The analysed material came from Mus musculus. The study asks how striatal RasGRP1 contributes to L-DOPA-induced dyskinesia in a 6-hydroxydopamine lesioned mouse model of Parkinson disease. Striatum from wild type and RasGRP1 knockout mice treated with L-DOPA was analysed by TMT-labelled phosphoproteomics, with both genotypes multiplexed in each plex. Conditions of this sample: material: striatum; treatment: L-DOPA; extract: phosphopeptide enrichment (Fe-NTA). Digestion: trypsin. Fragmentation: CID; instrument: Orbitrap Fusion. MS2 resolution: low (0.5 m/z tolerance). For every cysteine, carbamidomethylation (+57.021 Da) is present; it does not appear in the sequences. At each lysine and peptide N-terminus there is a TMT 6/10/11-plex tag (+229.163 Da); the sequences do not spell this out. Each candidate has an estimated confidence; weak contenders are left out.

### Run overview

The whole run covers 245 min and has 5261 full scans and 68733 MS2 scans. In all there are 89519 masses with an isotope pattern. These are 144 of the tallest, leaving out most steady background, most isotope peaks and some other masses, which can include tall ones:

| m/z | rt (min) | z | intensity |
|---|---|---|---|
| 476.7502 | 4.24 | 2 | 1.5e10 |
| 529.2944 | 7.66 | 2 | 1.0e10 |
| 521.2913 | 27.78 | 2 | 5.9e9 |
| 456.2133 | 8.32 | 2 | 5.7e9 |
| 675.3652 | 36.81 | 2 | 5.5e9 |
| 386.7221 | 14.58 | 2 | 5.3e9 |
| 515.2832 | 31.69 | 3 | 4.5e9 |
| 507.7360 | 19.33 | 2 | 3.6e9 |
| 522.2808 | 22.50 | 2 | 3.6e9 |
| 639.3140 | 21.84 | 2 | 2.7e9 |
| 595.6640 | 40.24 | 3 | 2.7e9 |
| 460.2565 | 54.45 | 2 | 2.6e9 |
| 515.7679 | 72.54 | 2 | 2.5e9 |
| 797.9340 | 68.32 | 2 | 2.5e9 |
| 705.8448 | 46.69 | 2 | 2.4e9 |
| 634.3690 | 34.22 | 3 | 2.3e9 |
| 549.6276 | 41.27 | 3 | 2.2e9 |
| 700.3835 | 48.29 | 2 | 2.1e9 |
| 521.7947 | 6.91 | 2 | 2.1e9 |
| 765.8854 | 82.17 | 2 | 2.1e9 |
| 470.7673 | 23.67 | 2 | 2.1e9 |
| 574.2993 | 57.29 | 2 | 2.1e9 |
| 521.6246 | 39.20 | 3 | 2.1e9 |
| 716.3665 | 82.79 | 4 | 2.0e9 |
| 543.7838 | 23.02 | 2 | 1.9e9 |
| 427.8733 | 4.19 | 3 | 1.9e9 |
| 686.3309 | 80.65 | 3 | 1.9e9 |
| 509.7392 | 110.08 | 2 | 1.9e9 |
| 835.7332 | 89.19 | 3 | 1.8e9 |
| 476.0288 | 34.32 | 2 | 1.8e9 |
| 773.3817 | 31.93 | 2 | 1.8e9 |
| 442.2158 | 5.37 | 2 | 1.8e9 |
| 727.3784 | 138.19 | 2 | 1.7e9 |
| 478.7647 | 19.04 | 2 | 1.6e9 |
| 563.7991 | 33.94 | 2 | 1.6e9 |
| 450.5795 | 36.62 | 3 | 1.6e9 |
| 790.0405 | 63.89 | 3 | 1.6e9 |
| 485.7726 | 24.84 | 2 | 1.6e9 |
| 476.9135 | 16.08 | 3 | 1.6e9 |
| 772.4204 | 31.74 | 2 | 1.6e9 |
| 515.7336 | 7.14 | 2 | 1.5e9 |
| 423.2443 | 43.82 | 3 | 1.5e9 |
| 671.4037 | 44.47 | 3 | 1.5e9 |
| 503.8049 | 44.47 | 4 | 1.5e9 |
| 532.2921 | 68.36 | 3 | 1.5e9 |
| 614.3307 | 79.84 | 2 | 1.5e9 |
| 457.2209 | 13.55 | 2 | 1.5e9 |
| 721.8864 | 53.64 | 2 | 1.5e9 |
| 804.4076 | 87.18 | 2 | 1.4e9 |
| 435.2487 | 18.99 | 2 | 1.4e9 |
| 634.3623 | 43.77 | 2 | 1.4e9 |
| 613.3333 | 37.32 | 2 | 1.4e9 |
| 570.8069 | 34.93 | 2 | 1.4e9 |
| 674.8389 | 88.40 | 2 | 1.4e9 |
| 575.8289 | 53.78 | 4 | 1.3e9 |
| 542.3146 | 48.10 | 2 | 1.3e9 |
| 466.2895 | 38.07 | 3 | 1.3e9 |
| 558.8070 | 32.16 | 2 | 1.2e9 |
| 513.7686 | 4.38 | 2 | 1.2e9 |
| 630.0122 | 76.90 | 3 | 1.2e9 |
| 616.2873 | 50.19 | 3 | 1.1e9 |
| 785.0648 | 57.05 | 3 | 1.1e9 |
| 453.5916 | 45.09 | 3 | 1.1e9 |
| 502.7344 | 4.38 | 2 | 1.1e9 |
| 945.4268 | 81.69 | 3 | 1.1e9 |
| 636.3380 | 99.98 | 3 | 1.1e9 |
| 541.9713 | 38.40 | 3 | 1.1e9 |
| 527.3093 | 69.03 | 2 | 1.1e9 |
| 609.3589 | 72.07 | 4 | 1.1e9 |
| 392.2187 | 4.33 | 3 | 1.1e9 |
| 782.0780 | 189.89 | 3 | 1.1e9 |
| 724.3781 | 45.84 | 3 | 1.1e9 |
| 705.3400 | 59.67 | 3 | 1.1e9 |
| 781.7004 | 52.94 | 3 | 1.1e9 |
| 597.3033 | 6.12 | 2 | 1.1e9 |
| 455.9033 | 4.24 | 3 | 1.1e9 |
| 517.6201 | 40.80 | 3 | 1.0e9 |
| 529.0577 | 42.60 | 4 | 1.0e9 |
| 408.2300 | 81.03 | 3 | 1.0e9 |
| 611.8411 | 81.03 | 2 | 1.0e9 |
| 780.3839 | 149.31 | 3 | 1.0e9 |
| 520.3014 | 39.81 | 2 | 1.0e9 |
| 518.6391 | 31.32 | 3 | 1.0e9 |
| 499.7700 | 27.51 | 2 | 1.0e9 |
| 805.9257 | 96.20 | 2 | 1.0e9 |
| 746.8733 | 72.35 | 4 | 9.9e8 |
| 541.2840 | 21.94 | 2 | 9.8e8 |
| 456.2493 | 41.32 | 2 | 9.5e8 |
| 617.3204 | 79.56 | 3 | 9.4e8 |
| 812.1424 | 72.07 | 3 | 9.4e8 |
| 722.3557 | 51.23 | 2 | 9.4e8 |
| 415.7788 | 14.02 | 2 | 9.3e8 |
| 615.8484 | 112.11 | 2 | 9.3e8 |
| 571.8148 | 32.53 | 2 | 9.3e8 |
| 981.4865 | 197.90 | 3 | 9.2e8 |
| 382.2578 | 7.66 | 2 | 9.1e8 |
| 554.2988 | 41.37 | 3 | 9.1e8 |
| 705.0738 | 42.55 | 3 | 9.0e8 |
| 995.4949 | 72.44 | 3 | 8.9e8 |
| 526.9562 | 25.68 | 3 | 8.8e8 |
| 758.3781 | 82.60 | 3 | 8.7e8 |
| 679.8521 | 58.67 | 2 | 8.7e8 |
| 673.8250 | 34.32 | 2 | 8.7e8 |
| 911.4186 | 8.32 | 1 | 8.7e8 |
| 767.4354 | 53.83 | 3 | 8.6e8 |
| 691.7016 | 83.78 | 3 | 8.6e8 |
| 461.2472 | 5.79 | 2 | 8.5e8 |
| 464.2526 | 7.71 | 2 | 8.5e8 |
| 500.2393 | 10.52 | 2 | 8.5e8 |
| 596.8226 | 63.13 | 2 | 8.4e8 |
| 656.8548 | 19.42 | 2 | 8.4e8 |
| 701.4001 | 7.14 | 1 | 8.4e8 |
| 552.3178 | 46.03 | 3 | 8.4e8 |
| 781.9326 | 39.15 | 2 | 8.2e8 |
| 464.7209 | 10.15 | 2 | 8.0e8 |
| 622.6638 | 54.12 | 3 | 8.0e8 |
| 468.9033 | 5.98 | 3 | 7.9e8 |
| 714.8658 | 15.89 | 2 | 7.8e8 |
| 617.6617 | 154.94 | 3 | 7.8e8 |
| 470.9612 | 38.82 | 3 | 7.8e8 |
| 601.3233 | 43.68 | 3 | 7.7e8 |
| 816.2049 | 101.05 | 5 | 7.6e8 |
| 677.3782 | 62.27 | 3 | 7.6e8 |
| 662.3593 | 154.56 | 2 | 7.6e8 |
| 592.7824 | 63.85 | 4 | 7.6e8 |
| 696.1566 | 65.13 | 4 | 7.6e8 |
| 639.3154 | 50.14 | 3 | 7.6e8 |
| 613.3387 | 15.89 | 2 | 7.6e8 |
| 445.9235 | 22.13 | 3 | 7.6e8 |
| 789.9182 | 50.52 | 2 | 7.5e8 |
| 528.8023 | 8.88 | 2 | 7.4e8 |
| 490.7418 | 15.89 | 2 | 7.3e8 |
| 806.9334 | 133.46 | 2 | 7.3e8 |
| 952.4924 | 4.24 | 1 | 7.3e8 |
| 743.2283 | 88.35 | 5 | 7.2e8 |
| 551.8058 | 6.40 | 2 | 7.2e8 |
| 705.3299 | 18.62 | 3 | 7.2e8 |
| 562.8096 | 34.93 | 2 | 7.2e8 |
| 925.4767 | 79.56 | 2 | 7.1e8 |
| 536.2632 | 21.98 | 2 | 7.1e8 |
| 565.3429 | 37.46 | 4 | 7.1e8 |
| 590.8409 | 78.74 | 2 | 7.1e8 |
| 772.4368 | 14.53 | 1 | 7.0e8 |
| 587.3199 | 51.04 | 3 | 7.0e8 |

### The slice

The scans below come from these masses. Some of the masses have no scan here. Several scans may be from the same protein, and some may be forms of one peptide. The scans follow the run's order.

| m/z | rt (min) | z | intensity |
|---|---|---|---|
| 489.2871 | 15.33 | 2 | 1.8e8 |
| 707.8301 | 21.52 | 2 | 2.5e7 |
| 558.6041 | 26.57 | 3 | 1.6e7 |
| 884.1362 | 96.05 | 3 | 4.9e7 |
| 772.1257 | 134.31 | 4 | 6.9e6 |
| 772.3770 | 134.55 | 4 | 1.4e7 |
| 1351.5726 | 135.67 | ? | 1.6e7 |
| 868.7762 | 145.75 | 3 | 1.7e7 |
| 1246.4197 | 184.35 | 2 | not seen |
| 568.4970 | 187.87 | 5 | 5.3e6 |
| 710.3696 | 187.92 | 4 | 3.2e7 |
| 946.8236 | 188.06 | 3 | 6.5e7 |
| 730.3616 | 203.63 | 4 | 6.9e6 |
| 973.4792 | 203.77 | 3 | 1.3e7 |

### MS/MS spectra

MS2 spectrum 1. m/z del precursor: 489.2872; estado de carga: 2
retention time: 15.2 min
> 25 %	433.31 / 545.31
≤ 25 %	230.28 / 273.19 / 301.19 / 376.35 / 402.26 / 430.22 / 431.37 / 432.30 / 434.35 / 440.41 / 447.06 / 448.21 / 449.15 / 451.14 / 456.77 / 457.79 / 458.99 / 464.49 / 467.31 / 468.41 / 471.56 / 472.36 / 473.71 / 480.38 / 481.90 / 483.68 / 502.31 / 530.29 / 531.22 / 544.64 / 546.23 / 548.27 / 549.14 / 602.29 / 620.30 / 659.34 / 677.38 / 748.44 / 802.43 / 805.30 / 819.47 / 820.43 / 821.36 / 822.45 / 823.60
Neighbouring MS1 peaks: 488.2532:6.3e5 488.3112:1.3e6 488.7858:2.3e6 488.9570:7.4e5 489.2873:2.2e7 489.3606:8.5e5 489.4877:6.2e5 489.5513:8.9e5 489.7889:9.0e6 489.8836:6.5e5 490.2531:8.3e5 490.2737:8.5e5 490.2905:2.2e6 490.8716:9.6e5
Peak identities: none made
Shortlist: unidentified

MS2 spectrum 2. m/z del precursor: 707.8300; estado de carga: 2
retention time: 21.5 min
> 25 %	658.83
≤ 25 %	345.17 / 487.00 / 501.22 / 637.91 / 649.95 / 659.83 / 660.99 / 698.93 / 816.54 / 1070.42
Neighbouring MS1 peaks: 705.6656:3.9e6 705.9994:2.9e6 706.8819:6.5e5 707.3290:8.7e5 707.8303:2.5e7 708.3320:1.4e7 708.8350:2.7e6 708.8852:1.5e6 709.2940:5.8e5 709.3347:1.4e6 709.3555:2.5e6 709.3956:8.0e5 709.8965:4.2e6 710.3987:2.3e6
Peak identities:
345.17 b1
501.22 y4-H3PO4
658.83 parent-H3PO4 2+
698.93 parent-H2O 2+
816.54 b5
1070.42 y8
Shortlist:
1) DSLRDES(+79.97)QR	likely
2) DS(+79.97)LRDESQR	long shot
Localization is not certain.

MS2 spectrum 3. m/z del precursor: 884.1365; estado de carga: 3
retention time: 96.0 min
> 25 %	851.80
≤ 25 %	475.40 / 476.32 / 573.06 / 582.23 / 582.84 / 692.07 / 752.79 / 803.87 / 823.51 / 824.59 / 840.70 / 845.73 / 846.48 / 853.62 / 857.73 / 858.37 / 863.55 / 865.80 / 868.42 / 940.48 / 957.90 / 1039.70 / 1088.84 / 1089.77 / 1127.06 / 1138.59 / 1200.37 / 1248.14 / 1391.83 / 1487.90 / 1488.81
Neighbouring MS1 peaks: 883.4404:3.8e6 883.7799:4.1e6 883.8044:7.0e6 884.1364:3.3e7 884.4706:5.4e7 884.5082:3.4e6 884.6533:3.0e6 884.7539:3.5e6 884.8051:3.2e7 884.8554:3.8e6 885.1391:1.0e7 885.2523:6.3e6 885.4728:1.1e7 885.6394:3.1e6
Peak identities: none made
Shortlist: unidentified

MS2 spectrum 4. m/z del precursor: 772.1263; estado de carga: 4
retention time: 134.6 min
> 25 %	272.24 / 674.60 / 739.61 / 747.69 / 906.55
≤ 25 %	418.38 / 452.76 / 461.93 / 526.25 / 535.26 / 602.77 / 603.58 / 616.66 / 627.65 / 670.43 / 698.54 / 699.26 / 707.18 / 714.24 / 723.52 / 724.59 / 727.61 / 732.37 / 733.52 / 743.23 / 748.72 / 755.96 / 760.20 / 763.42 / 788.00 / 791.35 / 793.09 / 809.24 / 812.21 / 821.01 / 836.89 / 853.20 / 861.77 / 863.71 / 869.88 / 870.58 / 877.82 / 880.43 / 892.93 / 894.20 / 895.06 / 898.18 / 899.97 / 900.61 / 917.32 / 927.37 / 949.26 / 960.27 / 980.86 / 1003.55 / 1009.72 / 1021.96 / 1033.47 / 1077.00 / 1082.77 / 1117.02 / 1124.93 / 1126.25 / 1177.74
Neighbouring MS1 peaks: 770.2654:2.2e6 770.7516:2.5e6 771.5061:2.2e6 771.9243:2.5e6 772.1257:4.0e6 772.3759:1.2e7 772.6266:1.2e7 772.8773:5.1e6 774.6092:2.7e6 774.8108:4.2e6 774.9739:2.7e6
Peak identities:
272.24 y2
418.38 b6 2+
461.93 b7 2+
535.26 b8 2+
627.65 b4
674.60 b10 2+
698.54 b5
747.69 parent-H3PO4 4+
869.88 y15 2+
906.55 b23-H3PO4 3+
927.37 y16 2+
1033.47 y18-H3PO4 2+
1077.00 y19-H3PO4 2+
1082.77 y18 2+
1117.02 b19 2+ or y19-H2O 2+
1126.25 y19 2+
Shortlist:
1) VINAAHSFYN(+0.98)GTTTLPISDEDRT(+79.97)PR	very likely

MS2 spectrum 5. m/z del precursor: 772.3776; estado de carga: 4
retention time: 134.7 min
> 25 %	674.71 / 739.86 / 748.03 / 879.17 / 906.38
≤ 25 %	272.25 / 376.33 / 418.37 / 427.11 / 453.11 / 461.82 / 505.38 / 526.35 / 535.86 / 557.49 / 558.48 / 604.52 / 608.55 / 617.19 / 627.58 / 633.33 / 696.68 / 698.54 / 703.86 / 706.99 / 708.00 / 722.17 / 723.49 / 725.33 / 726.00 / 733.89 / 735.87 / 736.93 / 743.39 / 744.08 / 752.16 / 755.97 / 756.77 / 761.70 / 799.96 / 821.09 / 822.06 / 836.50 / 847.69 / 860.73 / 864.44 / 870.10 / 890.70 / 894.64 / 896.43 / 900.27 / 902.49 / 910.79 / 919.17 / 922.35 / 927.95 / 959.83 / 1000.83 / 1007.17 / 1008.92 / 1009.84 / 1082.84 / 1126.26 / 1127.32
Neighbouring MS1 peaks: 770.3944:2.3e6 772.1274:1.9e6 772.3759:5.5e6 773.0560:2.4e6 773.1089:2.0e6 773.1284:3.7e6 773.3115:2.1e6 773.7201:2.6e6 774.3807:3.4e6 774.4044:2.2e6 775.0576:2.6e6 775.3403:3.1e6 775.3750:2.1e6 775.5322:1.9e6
Peak identities:
272.25 y2
418.37 b6 2+
453.11 y3
461.82 b7 2+
617.19 b9 2+
627.58 b4
633.33 y10 2+
674.71 b10 2+
698.54 b5
739.86 y12 2+
748.03 parent-H3PO4 4+
870.10 y15 2+
894.64 a7
906.38 b23-H3PO4 3+
1007.17 b17-H2O 2+
1008.92 y17 2+
1082.84 y18 2+
1126.26 y19 2+
Shortlist:
1) VINAAHSFYN(+0.98)GTTTLPISDEDRT(+79.97)PR via the M+1 peak	very likely

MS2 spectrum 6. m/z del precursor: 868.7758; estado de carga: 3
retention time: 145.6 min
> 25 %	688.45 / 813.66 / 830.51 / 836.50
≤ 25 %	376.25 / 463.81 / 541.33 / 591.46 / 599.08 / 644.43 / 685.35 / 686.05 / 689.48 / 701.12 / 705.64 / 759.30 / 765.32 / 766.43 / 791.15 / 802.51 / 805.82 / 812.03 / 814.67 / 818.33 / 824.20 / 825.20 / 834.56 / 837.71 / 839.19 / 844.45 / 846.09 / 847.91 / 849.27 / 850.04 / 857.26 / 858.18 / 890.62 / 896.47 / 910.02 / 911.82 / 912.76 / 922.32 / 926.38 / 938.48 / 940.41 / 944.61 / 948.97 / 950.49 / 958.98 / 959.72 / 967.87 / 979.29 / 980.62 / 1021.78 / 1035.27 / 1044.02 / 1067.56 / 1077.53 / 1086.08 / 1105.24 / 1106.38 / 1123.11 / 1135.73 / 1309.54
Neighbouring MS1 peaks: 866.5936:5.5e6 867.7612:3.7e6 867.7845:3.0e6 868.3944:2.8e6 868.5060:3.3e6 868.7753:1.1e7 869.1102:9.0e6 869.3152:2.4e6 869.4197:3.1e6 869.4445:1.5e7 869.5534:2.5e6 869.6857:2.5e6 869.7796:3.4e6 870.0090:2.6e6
Peak identities:
376.25 y1
591.46 y4
685.35 b5-H3PO4
688.45 y5
689.48 y5 isotope
701.12 y11 2+
765.32 b5-H2O or y12 2+
813.66 y13 2+
836.50 parent-H3PO4 3+
910.02 b15-H3PO4 2+
911.82 y15 2+
926.38 y7
967.87 y16 2+
979.29 b7
Shortlist:
1) SVSS(+79.97)IPVPQDIMDTHPASGK	toss-up
2) SVS(+79.97)SIPVPQDIMDTHPASGK	long shot
3) S(+79.97)VSSIPVPQDIMDTHPASGK	long shot
Localization is not certain.

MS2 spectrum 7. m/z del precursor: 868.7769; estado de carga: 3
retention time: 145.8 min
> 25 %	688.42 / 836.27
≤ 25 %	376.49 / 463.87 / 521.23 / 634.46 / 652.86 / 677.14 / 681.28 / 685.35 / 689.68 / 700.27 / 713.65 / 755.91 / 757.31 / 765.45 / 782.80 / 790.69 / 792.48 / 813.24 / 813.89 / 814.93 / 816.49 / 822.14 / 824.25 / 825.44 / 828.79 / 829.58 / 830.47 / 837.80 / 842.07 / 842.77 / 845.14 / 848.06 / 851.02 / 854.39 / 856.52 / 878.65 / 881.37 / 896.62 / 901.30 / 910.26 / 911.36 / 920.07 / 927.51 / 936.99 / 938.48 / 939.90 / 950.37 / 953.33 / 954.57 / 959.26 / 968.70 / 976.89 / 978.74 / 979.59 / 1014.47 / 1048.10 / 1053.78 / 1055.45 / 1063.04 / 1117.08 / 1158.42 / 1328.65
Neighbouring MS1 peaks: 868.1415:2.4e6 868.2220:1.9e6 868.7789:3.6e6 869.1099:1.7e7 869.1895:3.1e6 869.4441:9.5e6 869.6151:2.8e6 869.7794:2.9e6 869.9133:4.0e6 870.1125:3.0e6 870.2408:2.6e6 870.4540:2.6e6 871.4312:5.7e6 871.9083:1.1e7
Peak identities:
688.42 y5
836.27 parent-H3PO4 3+
910.26 b15-H3PO4 2+
911.36 y15 2+
978.74 b8-H3PO4
979.59 b7
Shortlist:
1) SVS(+79.97)SIPVPQDIMDTHPASGK	toss-up
2) S(+79.97)VSSIPVPQDIMDTHPASGK	long shot
3) SVSS(+79.97)IPVPQDIMDTHPASGK	long shot
Localization is not certain.

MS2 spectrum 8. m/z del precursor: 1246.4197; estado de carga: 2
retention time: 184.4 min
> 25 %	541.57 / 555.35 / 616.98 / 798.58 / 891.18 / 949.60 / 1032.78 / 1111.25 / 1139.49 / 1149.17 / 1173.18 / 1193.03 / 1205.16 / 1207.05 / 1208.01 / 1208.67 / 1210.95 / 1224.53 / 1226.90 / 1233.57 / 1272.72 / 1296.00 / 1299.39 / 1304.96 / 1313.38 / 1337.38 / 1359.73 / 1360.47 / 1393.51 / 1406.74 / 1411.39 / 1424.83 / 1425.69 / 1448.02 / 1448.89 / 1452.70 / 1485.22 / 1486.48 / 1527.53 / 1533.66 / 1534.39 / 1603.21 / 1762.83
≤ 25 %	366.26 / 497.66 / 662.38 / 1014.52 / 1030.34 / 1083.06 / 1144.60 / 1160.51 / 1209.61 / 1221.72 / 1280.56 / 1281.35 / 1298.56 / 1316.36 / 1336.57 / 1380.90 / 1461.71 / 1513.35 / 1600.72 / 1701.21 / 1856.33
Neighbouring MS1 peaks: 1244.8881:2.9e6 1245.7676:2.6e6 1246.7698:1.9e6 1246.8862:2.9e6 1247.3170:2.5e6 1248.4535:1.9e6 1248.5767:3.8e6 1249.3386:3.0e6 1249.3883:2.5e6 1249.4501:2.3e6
Peak identities: none made
Shortlist: none found

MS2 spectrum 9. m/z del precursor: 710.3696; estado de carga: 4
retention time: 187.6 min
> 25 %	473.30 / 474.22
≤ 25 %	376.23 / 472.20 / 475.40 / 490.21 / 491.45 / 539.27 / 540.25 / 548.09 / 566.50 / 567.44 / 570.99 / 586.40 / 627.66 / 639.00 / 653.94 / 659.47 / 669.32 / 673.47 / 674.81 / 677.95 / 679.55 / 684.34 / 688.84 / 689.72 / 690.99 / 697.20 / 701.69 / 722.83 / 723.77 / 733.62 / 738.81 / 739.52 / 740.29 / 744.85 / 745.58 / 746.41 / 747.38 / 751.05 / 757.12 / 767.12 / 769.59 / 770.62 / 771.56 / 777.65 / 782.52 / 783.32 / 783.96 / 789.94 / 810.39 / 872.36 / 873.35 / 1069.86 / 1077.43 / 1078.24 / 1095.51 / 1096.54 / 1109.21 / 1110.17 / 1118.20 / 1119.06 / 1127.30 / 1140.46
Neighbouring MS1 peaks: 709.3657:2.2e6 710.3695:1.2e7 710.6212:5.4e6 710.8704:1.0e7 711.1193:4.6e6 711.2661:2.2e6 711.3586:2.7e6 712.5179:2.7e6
Peak identities:
376.23 y1
473.30 y2
474.22 y2 isotope
586.40 y3
810.39 b6
1095.51 b9
1118.20 b20-H2O 2+
Shortlist:
1) SAPS(+79.97)SAPSTPLSTDAPEFLSIPK	long shot
2) SAPSS(+79.97)APSTPLSTDAPEFLSIPK	long shot
3) S(+79.97)APSSAPSTPLSTDAPEFLSIPK	long shot
4) SAPSSAPST(+79.97)PLSTDAPEFLSIPK	long shot
Localization is not certain.

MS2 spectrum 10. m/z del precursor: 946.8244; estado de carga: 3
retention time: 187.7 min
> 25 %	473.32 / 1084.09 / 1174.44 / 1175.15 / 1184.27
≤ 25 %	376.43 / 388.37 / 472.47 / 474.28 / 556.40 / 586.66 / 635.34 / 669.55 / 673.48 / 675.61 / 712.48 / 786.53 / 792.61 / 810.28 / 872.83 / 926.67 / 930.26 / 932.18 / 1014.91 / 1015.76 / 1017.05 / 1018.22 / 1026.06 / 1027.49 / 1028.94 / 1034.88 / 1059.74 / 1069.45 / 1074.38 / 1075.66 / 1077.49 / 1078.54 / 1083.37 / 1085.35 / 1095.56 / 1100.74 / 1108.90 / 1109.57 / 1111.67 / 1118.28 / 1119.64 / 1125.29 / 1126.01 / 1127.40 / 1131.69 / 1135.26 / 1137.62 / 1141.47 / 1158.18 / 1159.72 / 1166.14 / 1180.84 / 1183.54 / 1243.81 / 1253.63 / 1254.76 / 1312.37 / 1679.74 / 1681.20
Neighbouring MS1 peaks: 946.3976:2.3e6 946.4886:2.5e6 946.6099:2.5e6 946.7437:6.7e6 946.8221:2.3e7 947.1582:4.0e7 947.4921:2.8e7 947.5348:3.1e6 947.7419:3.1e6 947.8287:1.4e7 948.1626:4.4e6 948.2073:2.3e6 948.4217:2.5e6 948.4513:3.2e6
Peak identities:
376.43 y1
388.37 b2
473.32 y2
474.28 y2 isotope
673.48 y4
712.48 b6-H3PO4
786.53 y5
810.28 b6
1077.49 b9-H2O
1078.54 b9-H2O isotope
1083.37 b19 2+
1095.56 b9
1118.28 b20-H2O 2+
1127.40 b20 2+
1159.72 y8
1174.44 b21-H2O 2+ or b10-H2O
1183.54 b21 2+
1679.74 b15
Shortlist:
1) SAPS(+79.97)SAPSTPLSTDAPEFLSIPK	toss-up
2) SAPSS(+79.97)APSTPLSTDAPEFLSIPK	long shot
3) S(+79.97)APSSAPSTPLSTDAPEFLSIPK	long shot
Localization is not certain.

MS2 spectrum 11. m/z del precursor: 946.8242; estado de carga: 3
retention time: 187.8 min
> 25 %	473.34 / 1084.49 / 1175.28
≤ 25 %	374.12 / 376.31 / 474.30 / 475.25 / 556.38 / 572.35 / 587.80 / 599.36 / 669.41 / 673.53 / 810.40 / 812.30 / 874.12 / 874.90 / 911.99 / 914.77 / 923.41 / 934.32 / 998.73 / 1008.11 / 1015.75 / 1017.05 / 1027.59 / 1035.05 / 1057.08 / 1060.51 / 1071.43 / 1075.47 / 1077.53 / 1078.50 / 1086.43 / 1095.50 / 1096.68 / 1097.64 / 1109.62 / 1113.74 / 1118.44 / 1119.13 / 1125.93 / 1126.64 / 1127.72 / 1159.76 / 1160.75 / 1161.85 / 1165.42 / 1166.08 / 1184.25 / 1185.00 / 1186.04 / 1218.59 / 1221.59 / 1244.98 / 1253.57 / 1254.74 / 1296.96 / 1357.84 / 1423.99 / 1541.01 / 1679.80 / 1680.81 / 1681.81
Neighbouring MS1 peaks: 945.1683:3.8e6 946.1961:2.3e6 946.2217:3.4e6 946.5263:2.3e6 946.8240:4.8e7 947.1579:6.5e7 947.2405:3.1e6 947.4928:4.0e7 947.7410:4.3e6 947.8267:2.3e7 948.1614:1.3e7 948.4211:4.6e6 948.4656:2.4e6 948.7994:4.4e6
Peak identities:
376.31 y1
473.34 y2
474.30 y2 isotope
572.35 b4
810.40 b6
923.41 y15 2+
1077.53 b9-H2O
1078.50 b20-H3PO4 2+ or b9-NH3
1095.50 b9
1096.68 b9 isotope
1118.44 b20-H2O 2+ or b20-NH3 2+
1159.76 y8
1679.80 b15
Shortlist:
1) SAPSS(+79.97)APSTPLSTDAPEFLSIPK	toss-up
2) SAPSSAPSTPLS(+79.97)TDAPEFLSIPK	long shot
3) SAPSSAPST(+79.97)PLSTDAPEFLSIPK	long shot
4) SAPS(+79.97)SAPSTPLSTDAPEFLSIPK	long shot
Localization is not certain.

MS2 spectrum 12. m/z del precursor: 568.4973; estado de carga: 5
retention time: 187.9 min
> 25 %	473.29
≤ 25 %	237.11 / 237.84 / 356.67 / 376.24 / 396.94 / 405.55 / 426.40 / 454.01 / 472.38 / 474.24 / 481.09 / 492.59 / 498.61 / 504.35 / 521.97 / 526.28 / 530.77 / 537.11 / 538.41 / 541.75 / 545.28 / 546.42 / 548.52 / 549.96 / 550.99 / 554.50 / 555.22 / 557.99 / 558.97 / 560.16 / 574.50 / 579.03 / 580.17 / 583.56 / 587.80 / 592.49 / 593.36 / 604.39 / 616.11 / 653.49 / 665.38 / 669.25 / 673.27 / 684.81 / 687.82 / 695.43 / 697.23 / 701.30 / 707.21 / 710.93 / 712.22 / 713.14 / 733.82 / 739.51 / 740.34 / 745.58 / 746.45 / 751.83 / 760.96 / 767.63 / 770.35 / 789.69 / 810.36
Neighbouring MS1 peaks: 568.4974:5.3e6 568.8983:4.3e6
Peak identities:
237.11 y2 2+
376.24 y1
473.29 y2
474.24 y2 isotope
554.50 b4-H3PO4
810.36 b6
Shortlist:
1) S(+79.97)APSSAPSTPLSTDAPEFLSIPK	long shot
2) SAPS(+79.97)SAPSTPLSTDAPEFLSIPK	long shot
3) SAPSS(+79.97)APSTPLSTDAPEFLSIPK	long shot
Localization is not certain.

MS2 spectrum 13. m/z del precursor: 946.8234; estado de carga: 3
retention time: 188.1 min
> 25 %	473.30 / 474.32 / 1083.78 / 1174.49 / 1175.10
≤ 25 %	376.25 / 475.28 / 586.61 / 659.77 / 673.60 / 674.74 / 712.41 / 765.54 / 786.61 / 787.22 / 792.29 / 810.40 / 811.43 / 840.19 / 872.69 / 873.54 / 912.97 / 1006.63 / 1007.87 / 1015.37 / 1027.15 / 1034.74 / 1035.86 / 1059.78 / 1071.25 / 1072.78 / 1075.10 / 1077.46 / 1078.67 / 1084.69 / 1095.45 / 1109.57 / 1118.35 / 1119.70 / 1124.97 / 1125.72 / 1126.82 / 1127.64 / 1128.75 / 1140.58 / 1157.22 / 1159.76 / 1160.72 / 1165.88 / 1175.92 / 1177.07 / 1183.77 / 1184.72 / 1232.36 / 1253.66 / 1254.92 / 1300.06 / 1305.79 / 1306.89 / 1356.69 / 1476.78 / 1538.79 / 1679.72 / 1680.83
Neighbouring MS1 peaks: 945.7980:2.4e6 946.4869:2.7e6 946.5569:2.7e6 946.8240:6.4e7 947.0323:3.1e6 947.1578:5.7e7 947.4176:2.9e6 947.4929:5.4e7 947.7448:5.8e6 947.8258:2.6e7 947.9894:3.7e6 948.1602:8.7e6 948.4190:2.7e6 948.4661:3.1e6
Peak identities:
376.25 y1
473.30 y2
474.32 y2 isotope
586.61 y3
673.60 y4 or y10 2+
712.41 b6-H3PO4
786.61 y5
792.29 b6-H2O
810.40 b6
811.43 b6 isotope
872.69 y14 2+
1015.37 y17 2+
1027.15 b18 2+
1034.74 b19-H3PO4 2+
1077.46 b9-H2O
1083.78 b19 2+
1095.45 b9
1118.35 b20-H2O 2+
1159.76 y8
1160.72 y8 isotope
1174.49 b10-H2O or b21-H2O 2+
1183.77 b21 2+
1232.36 b22 2+
1305.79 b11
1306.89 b11 isotope
1679.72 b15
1680.83 b15 isotope
Shortlist:
1) SAPS(+79.97)SAPSTPLSTDAPEFLSIPK	toss-up
2) SAPSS(+79.97)APSTPLSTDAPEFLSIPK	long shot
3) S(+79.97)APSSAPSTPLSTDAPEFLSIPK	long shot
Localization is not certain.

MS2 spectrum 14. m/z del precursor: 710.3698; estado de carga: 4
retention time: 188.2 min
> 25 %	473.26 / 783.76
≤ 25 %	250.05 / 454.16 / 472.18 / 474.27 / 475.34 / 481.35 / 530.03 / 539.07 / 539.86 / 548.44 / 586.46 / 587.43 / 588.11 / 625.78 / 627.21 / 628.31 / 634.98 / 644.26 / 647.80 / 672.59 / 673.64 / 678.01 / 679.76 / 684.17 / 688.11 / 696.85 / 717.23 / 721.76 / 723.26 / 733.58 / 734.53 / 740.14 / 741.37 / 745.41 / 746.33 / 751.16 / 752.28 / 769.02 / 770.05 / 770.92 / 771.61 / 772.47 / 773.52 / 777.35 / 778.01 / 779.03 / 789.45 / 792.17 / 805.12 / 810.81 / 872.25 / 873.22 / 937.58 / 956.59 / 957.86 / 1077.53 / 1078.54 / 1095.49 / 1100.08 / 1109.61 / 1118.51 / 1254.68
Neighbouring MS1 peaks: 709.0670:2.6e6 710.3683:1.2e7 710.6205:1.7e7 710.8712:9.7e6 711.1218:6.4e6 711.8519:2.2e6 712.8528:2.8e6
Peak identities:
473.26 y2
474.27 y2 isotope
586.46 y3
805.12 b14 2+
1077.53 b9-H2O
1078.54 b9-H2O isotope
1095.49 b9
Shortlist:
1) SAPS(+79.97)SAPSTPLSTDAPEFLSIPK	long shot
2) SAPSS(+79.97)APSTPLSTDAPEFLSIPK	long shot
3) S(+79.97)APSSAPSTPLSTDAPEFLSIPK	long shot
Localization is not certain.

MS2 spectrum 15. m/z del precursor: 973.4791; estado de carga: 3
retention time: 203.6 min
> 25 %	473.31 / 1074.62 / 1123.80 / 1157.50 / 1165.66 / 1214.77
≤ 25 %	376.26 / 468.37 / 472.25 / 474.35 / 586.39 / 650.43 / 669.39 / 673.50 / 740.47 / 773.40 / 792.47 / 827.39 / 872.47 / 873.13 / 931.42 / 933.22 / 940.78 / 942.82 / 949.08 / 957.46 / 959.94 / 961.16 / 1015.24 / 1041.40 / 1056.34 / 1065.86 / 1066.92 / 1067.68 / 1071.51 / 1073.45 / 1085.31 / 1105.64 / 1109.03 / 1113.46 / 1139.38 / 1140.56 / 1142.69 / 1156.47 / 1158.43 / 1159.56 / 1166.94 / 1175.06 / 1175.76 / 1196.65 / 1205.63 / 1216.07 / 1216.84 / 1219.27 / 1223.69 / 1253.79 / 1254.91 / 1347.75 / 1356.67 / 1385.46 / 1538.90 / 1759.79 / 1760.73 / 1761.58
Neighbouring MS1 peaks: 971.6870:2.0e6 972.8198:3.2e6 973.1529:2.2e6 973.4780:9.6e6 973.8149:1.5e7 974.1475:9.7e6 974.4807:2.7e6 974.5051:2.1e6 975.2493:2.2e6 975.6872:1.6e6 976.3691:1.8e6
Peak identities:
376.26 y1
473.31 y2
474.35 y2 isotope
586.39 y3
673.50 y4
792.47 b6-H3PO4
872.47 y14 2+
940.78 parent-H3PO4 3+
1015.24 y17 2+
1056.34 b8-H2O
1066.92 b18 2+
1074.62 b19-H3PO4 2+
1085.31 y19-H3PO4 2+
1123.80 b19 2+
1142.69 y8-NH3
1157.50 b9-H2O
1158.43 b9-H2O isotope
1166.94 b20 2+
1214.77 b21-H2O 2+
1223.69 b21 2+
1759.79 b15
1760.73 b15 isotope
Shortlist:
1) SAPS(+79.97)S(+79.97)APSTPLSTDAPEFLSIPK	toss-up
2) S(+79.97)APSS(+79.97)APSTPLSTDAPEFLSIPK	long shot
3) S(+79.97)APS(+79.97)SAPSTPLSTDAPEFLSIPK	long shot
4) SAPS(+79.97)SAPST(+79.97)PLSTDAPEFLSIPK	long shot
Localization is not certain.

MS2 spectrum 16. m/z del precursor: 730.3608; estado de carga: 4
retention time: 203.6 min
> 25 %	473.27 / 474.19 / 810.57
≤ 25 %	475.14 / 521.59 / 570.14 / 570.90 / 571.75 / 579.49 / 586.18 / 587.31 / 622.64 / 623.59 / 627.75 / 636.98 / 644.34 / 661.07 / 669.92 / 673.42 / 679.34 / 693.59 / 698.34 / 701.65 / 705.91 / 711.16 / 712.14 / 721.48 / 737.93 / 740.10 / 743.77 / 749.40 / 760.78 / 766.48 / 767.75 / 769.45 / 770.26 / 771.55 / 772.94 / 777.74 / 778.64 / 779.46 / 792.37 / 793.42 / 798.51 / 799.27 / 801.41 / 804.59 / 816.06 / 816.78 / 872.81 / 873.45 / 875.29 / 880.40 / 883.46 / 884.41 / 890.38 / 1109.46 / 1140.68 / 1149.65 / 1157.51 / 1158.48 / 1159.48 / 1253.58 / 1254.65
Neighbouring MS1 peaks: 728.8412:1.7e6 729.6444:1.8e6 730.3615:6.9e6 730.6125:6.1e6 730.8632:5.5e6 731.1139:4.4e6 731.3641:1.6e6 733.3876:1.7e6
Peak identities:
473.27 y2
474.19 y2 isotope
644.34 b11-H3PO4 2+
792.37 b6-H3PO4
793.42 b6-H3PO4 isotope
872.81 y14 2+
890.38 b6
1157.51 b9-H2O
Shortlist:
1) S(+79.97)APS(+79.97)SAPSTPLSTDAPEFLSIPK	long shot
2) S(+79.97)APSS(+79.97)APSTPLSTDAPEFLSIPK	long shot
3) S(+79.97)APSSAPS(+79.97)TPLSTDAPEFLSIPK	long shot
4) SAPS(+79.97)SAPST(+79.97)PLSTDAPEFLSIPK	long shot
Localization is not certain.

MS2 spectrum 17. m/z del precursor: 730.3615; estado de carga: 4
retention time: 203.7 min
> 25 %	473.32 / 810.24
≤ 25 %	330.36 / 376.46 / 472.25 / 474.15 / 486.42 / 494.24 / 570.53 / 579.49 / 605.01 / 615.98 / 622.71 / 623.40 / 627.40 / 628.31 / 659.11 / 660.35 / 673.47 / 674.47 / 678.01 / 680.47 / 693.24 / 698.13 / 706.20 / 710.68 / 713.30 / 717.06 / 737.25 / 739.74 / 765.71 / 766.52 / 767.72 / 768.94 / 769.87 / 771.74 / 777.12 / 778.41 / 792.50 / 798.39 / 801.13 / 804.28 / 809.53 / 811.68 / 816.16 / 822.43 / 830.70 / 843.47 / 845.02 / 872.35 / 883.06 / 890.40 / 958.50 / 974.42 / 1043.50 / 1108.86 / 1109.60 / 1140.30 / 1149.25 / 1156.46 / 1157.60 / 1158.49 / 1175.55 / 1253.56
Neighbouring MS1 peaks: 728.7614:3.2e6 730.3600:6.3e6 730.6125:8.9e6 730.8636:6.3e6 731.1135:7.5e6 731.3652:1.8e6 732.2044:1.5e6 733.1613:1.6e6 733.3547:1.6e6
Peak identities:
473.32 y2
474.15 y2 isotope
778.41 b13-H2O 2+
872.35 b6-H2O or y14 2+
890.40 b6
1157.60 b9-H2O
1175.55 b9
Shortlist:
1) SAPS(+79.97)S(+79.97)APSTPLSTDAPEFLSIPK	long shot
2) S(+79.97)APS(+79.97)SAPSTPLSTDAPEFLSIPK	long shot
3) S(+79.97)APSS(+79.97)APSTPLSTDAPEFLSIPK	long shot
4) SAPS(+79.97)SAPST(+79.97)PLSTDAPEFLSIPK	long shot
Localization is not certain.

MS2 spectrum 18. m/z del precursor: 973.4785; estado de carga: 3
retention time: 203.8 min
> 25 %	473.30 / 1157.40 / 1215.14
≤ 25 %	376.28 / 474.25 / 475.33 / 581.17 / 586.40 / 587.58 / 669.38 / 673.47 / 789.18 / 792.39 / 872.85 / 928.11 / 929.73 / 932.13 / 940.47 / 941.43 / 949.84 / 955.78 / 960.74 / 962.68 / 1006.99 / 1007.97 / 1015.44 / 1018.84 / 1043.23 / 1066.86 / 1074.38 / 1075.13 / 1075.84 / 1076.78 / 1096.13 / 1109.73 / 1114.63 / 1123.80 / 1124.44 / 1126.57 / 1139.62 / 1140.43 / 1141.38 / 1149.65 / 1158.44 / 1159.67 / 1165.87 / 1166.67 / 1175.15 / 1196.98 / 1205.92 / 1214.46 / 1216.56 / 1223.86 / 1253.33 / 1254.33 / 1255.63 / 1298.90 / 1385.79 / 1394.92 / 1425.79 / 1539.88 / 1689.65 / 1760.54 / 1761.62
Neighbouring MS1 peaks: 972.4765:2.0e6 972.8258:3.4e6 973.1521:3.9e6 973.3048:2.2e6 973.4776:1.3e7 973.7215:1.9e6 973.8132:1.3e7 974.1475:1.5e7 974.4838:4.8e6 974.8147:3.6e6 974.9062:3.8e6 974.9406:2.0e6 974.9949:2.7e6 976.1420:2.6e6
Peak identities:
376.28 y1
473.30 y2
474.25 y2 isotope
586.40 y3
587.58 y3 isotope
673.47 y4
792.39 b6-H3PO4
872.85 y14 2+
1015.44 y17 2+
1066.86 b18 2+
1074.38 b8
1114.63 b19-H2O 2+
1123.80 b19 2+
1157.40 b9-H2O
1158.44 b9-H2O isotope
1214.46 b21-H2O 2+
1223.86 b21 2+
Shortlist:
1) SAPS(+79.97)S(+79.97)APSTPLSTDAPEFLSIPK	toss-up
2) S(+79.97)APSS(+79.97)APSTPLSTDAPEFLSIPK	long shot
3) S(+79.97)APS(+79.97)SAPSTPLSTDAPEFLSIPK	long shot
4) SAPS(+79.97)SAPST(+79.97)PLSTDAPEFLSIPK	long shot
Localization is not certain.

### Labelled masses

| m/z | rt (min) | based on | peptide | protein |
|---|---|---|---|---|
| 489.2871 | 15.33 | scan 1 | unassigned | - |
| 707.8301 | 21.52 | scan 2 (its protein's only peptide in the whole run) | DSLRDES(+79.97)QR (site uncertain) | Ccdc43 (rests on one peptide) |
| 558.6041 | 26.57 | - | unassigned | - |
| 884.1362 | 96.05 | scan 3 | unassigned | - |
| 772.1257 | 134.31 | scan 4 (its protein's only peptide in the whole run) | VINAAHSFYN(+0.98)GTTTLPISDEDRT(+79.97)PR | Gmps (rests on one peptide) |
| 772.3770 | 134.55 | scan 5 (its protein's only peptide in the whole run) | VINAAHSFYN(+0.98)GTTTLPISDEDRT(+79.97)PR via the M+1 peak | Gmps (rests on one peptide) |
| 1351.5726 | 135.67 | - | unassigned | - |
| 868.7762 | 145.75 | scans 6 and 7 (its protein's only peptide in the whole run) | SVS(+79.97)SIPVPQDIMDTHPASGK (site uncertain) | Atg16l1 (rests on one peptide) |
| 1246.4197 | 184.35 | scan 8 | unassigned | - |
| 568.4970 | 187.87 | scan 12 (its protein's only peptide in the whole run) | S(+79.97)APSSAPSTPLSTDAPEFLSIPK (site uncertain) | Pitpnc1 (rests on one peptide) |
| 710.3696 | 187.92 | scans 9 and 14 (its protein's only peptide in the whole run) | SAPS(+79.97)SAPSTPLSTDAPEFLSIPK (site uncertain) | Pitpnc1 (rests on one peptide) |
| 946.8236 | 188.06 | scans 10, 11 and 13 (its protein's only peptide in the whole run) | SAPS(+79.97)SAPSTPLSTDAPEFLSIPK (site uncertain) | Pitpnc1 (rests on one peptide) |
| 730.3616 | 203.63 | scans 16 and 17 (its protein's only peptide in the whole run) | SAPS(+79.97)S(+79.97)APSTPLSTDAPEFLSIPK (only a guess) | Pitpnc1, if the peptide is right (rests on one peptide) |
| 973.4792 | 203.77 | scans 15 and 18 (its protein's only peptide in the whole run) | SAPS(+79.97)S(+79.97)APSTPLSTDAPEFLSIPK (site uncertain) | Pitpnc1 (rests on one peptide) |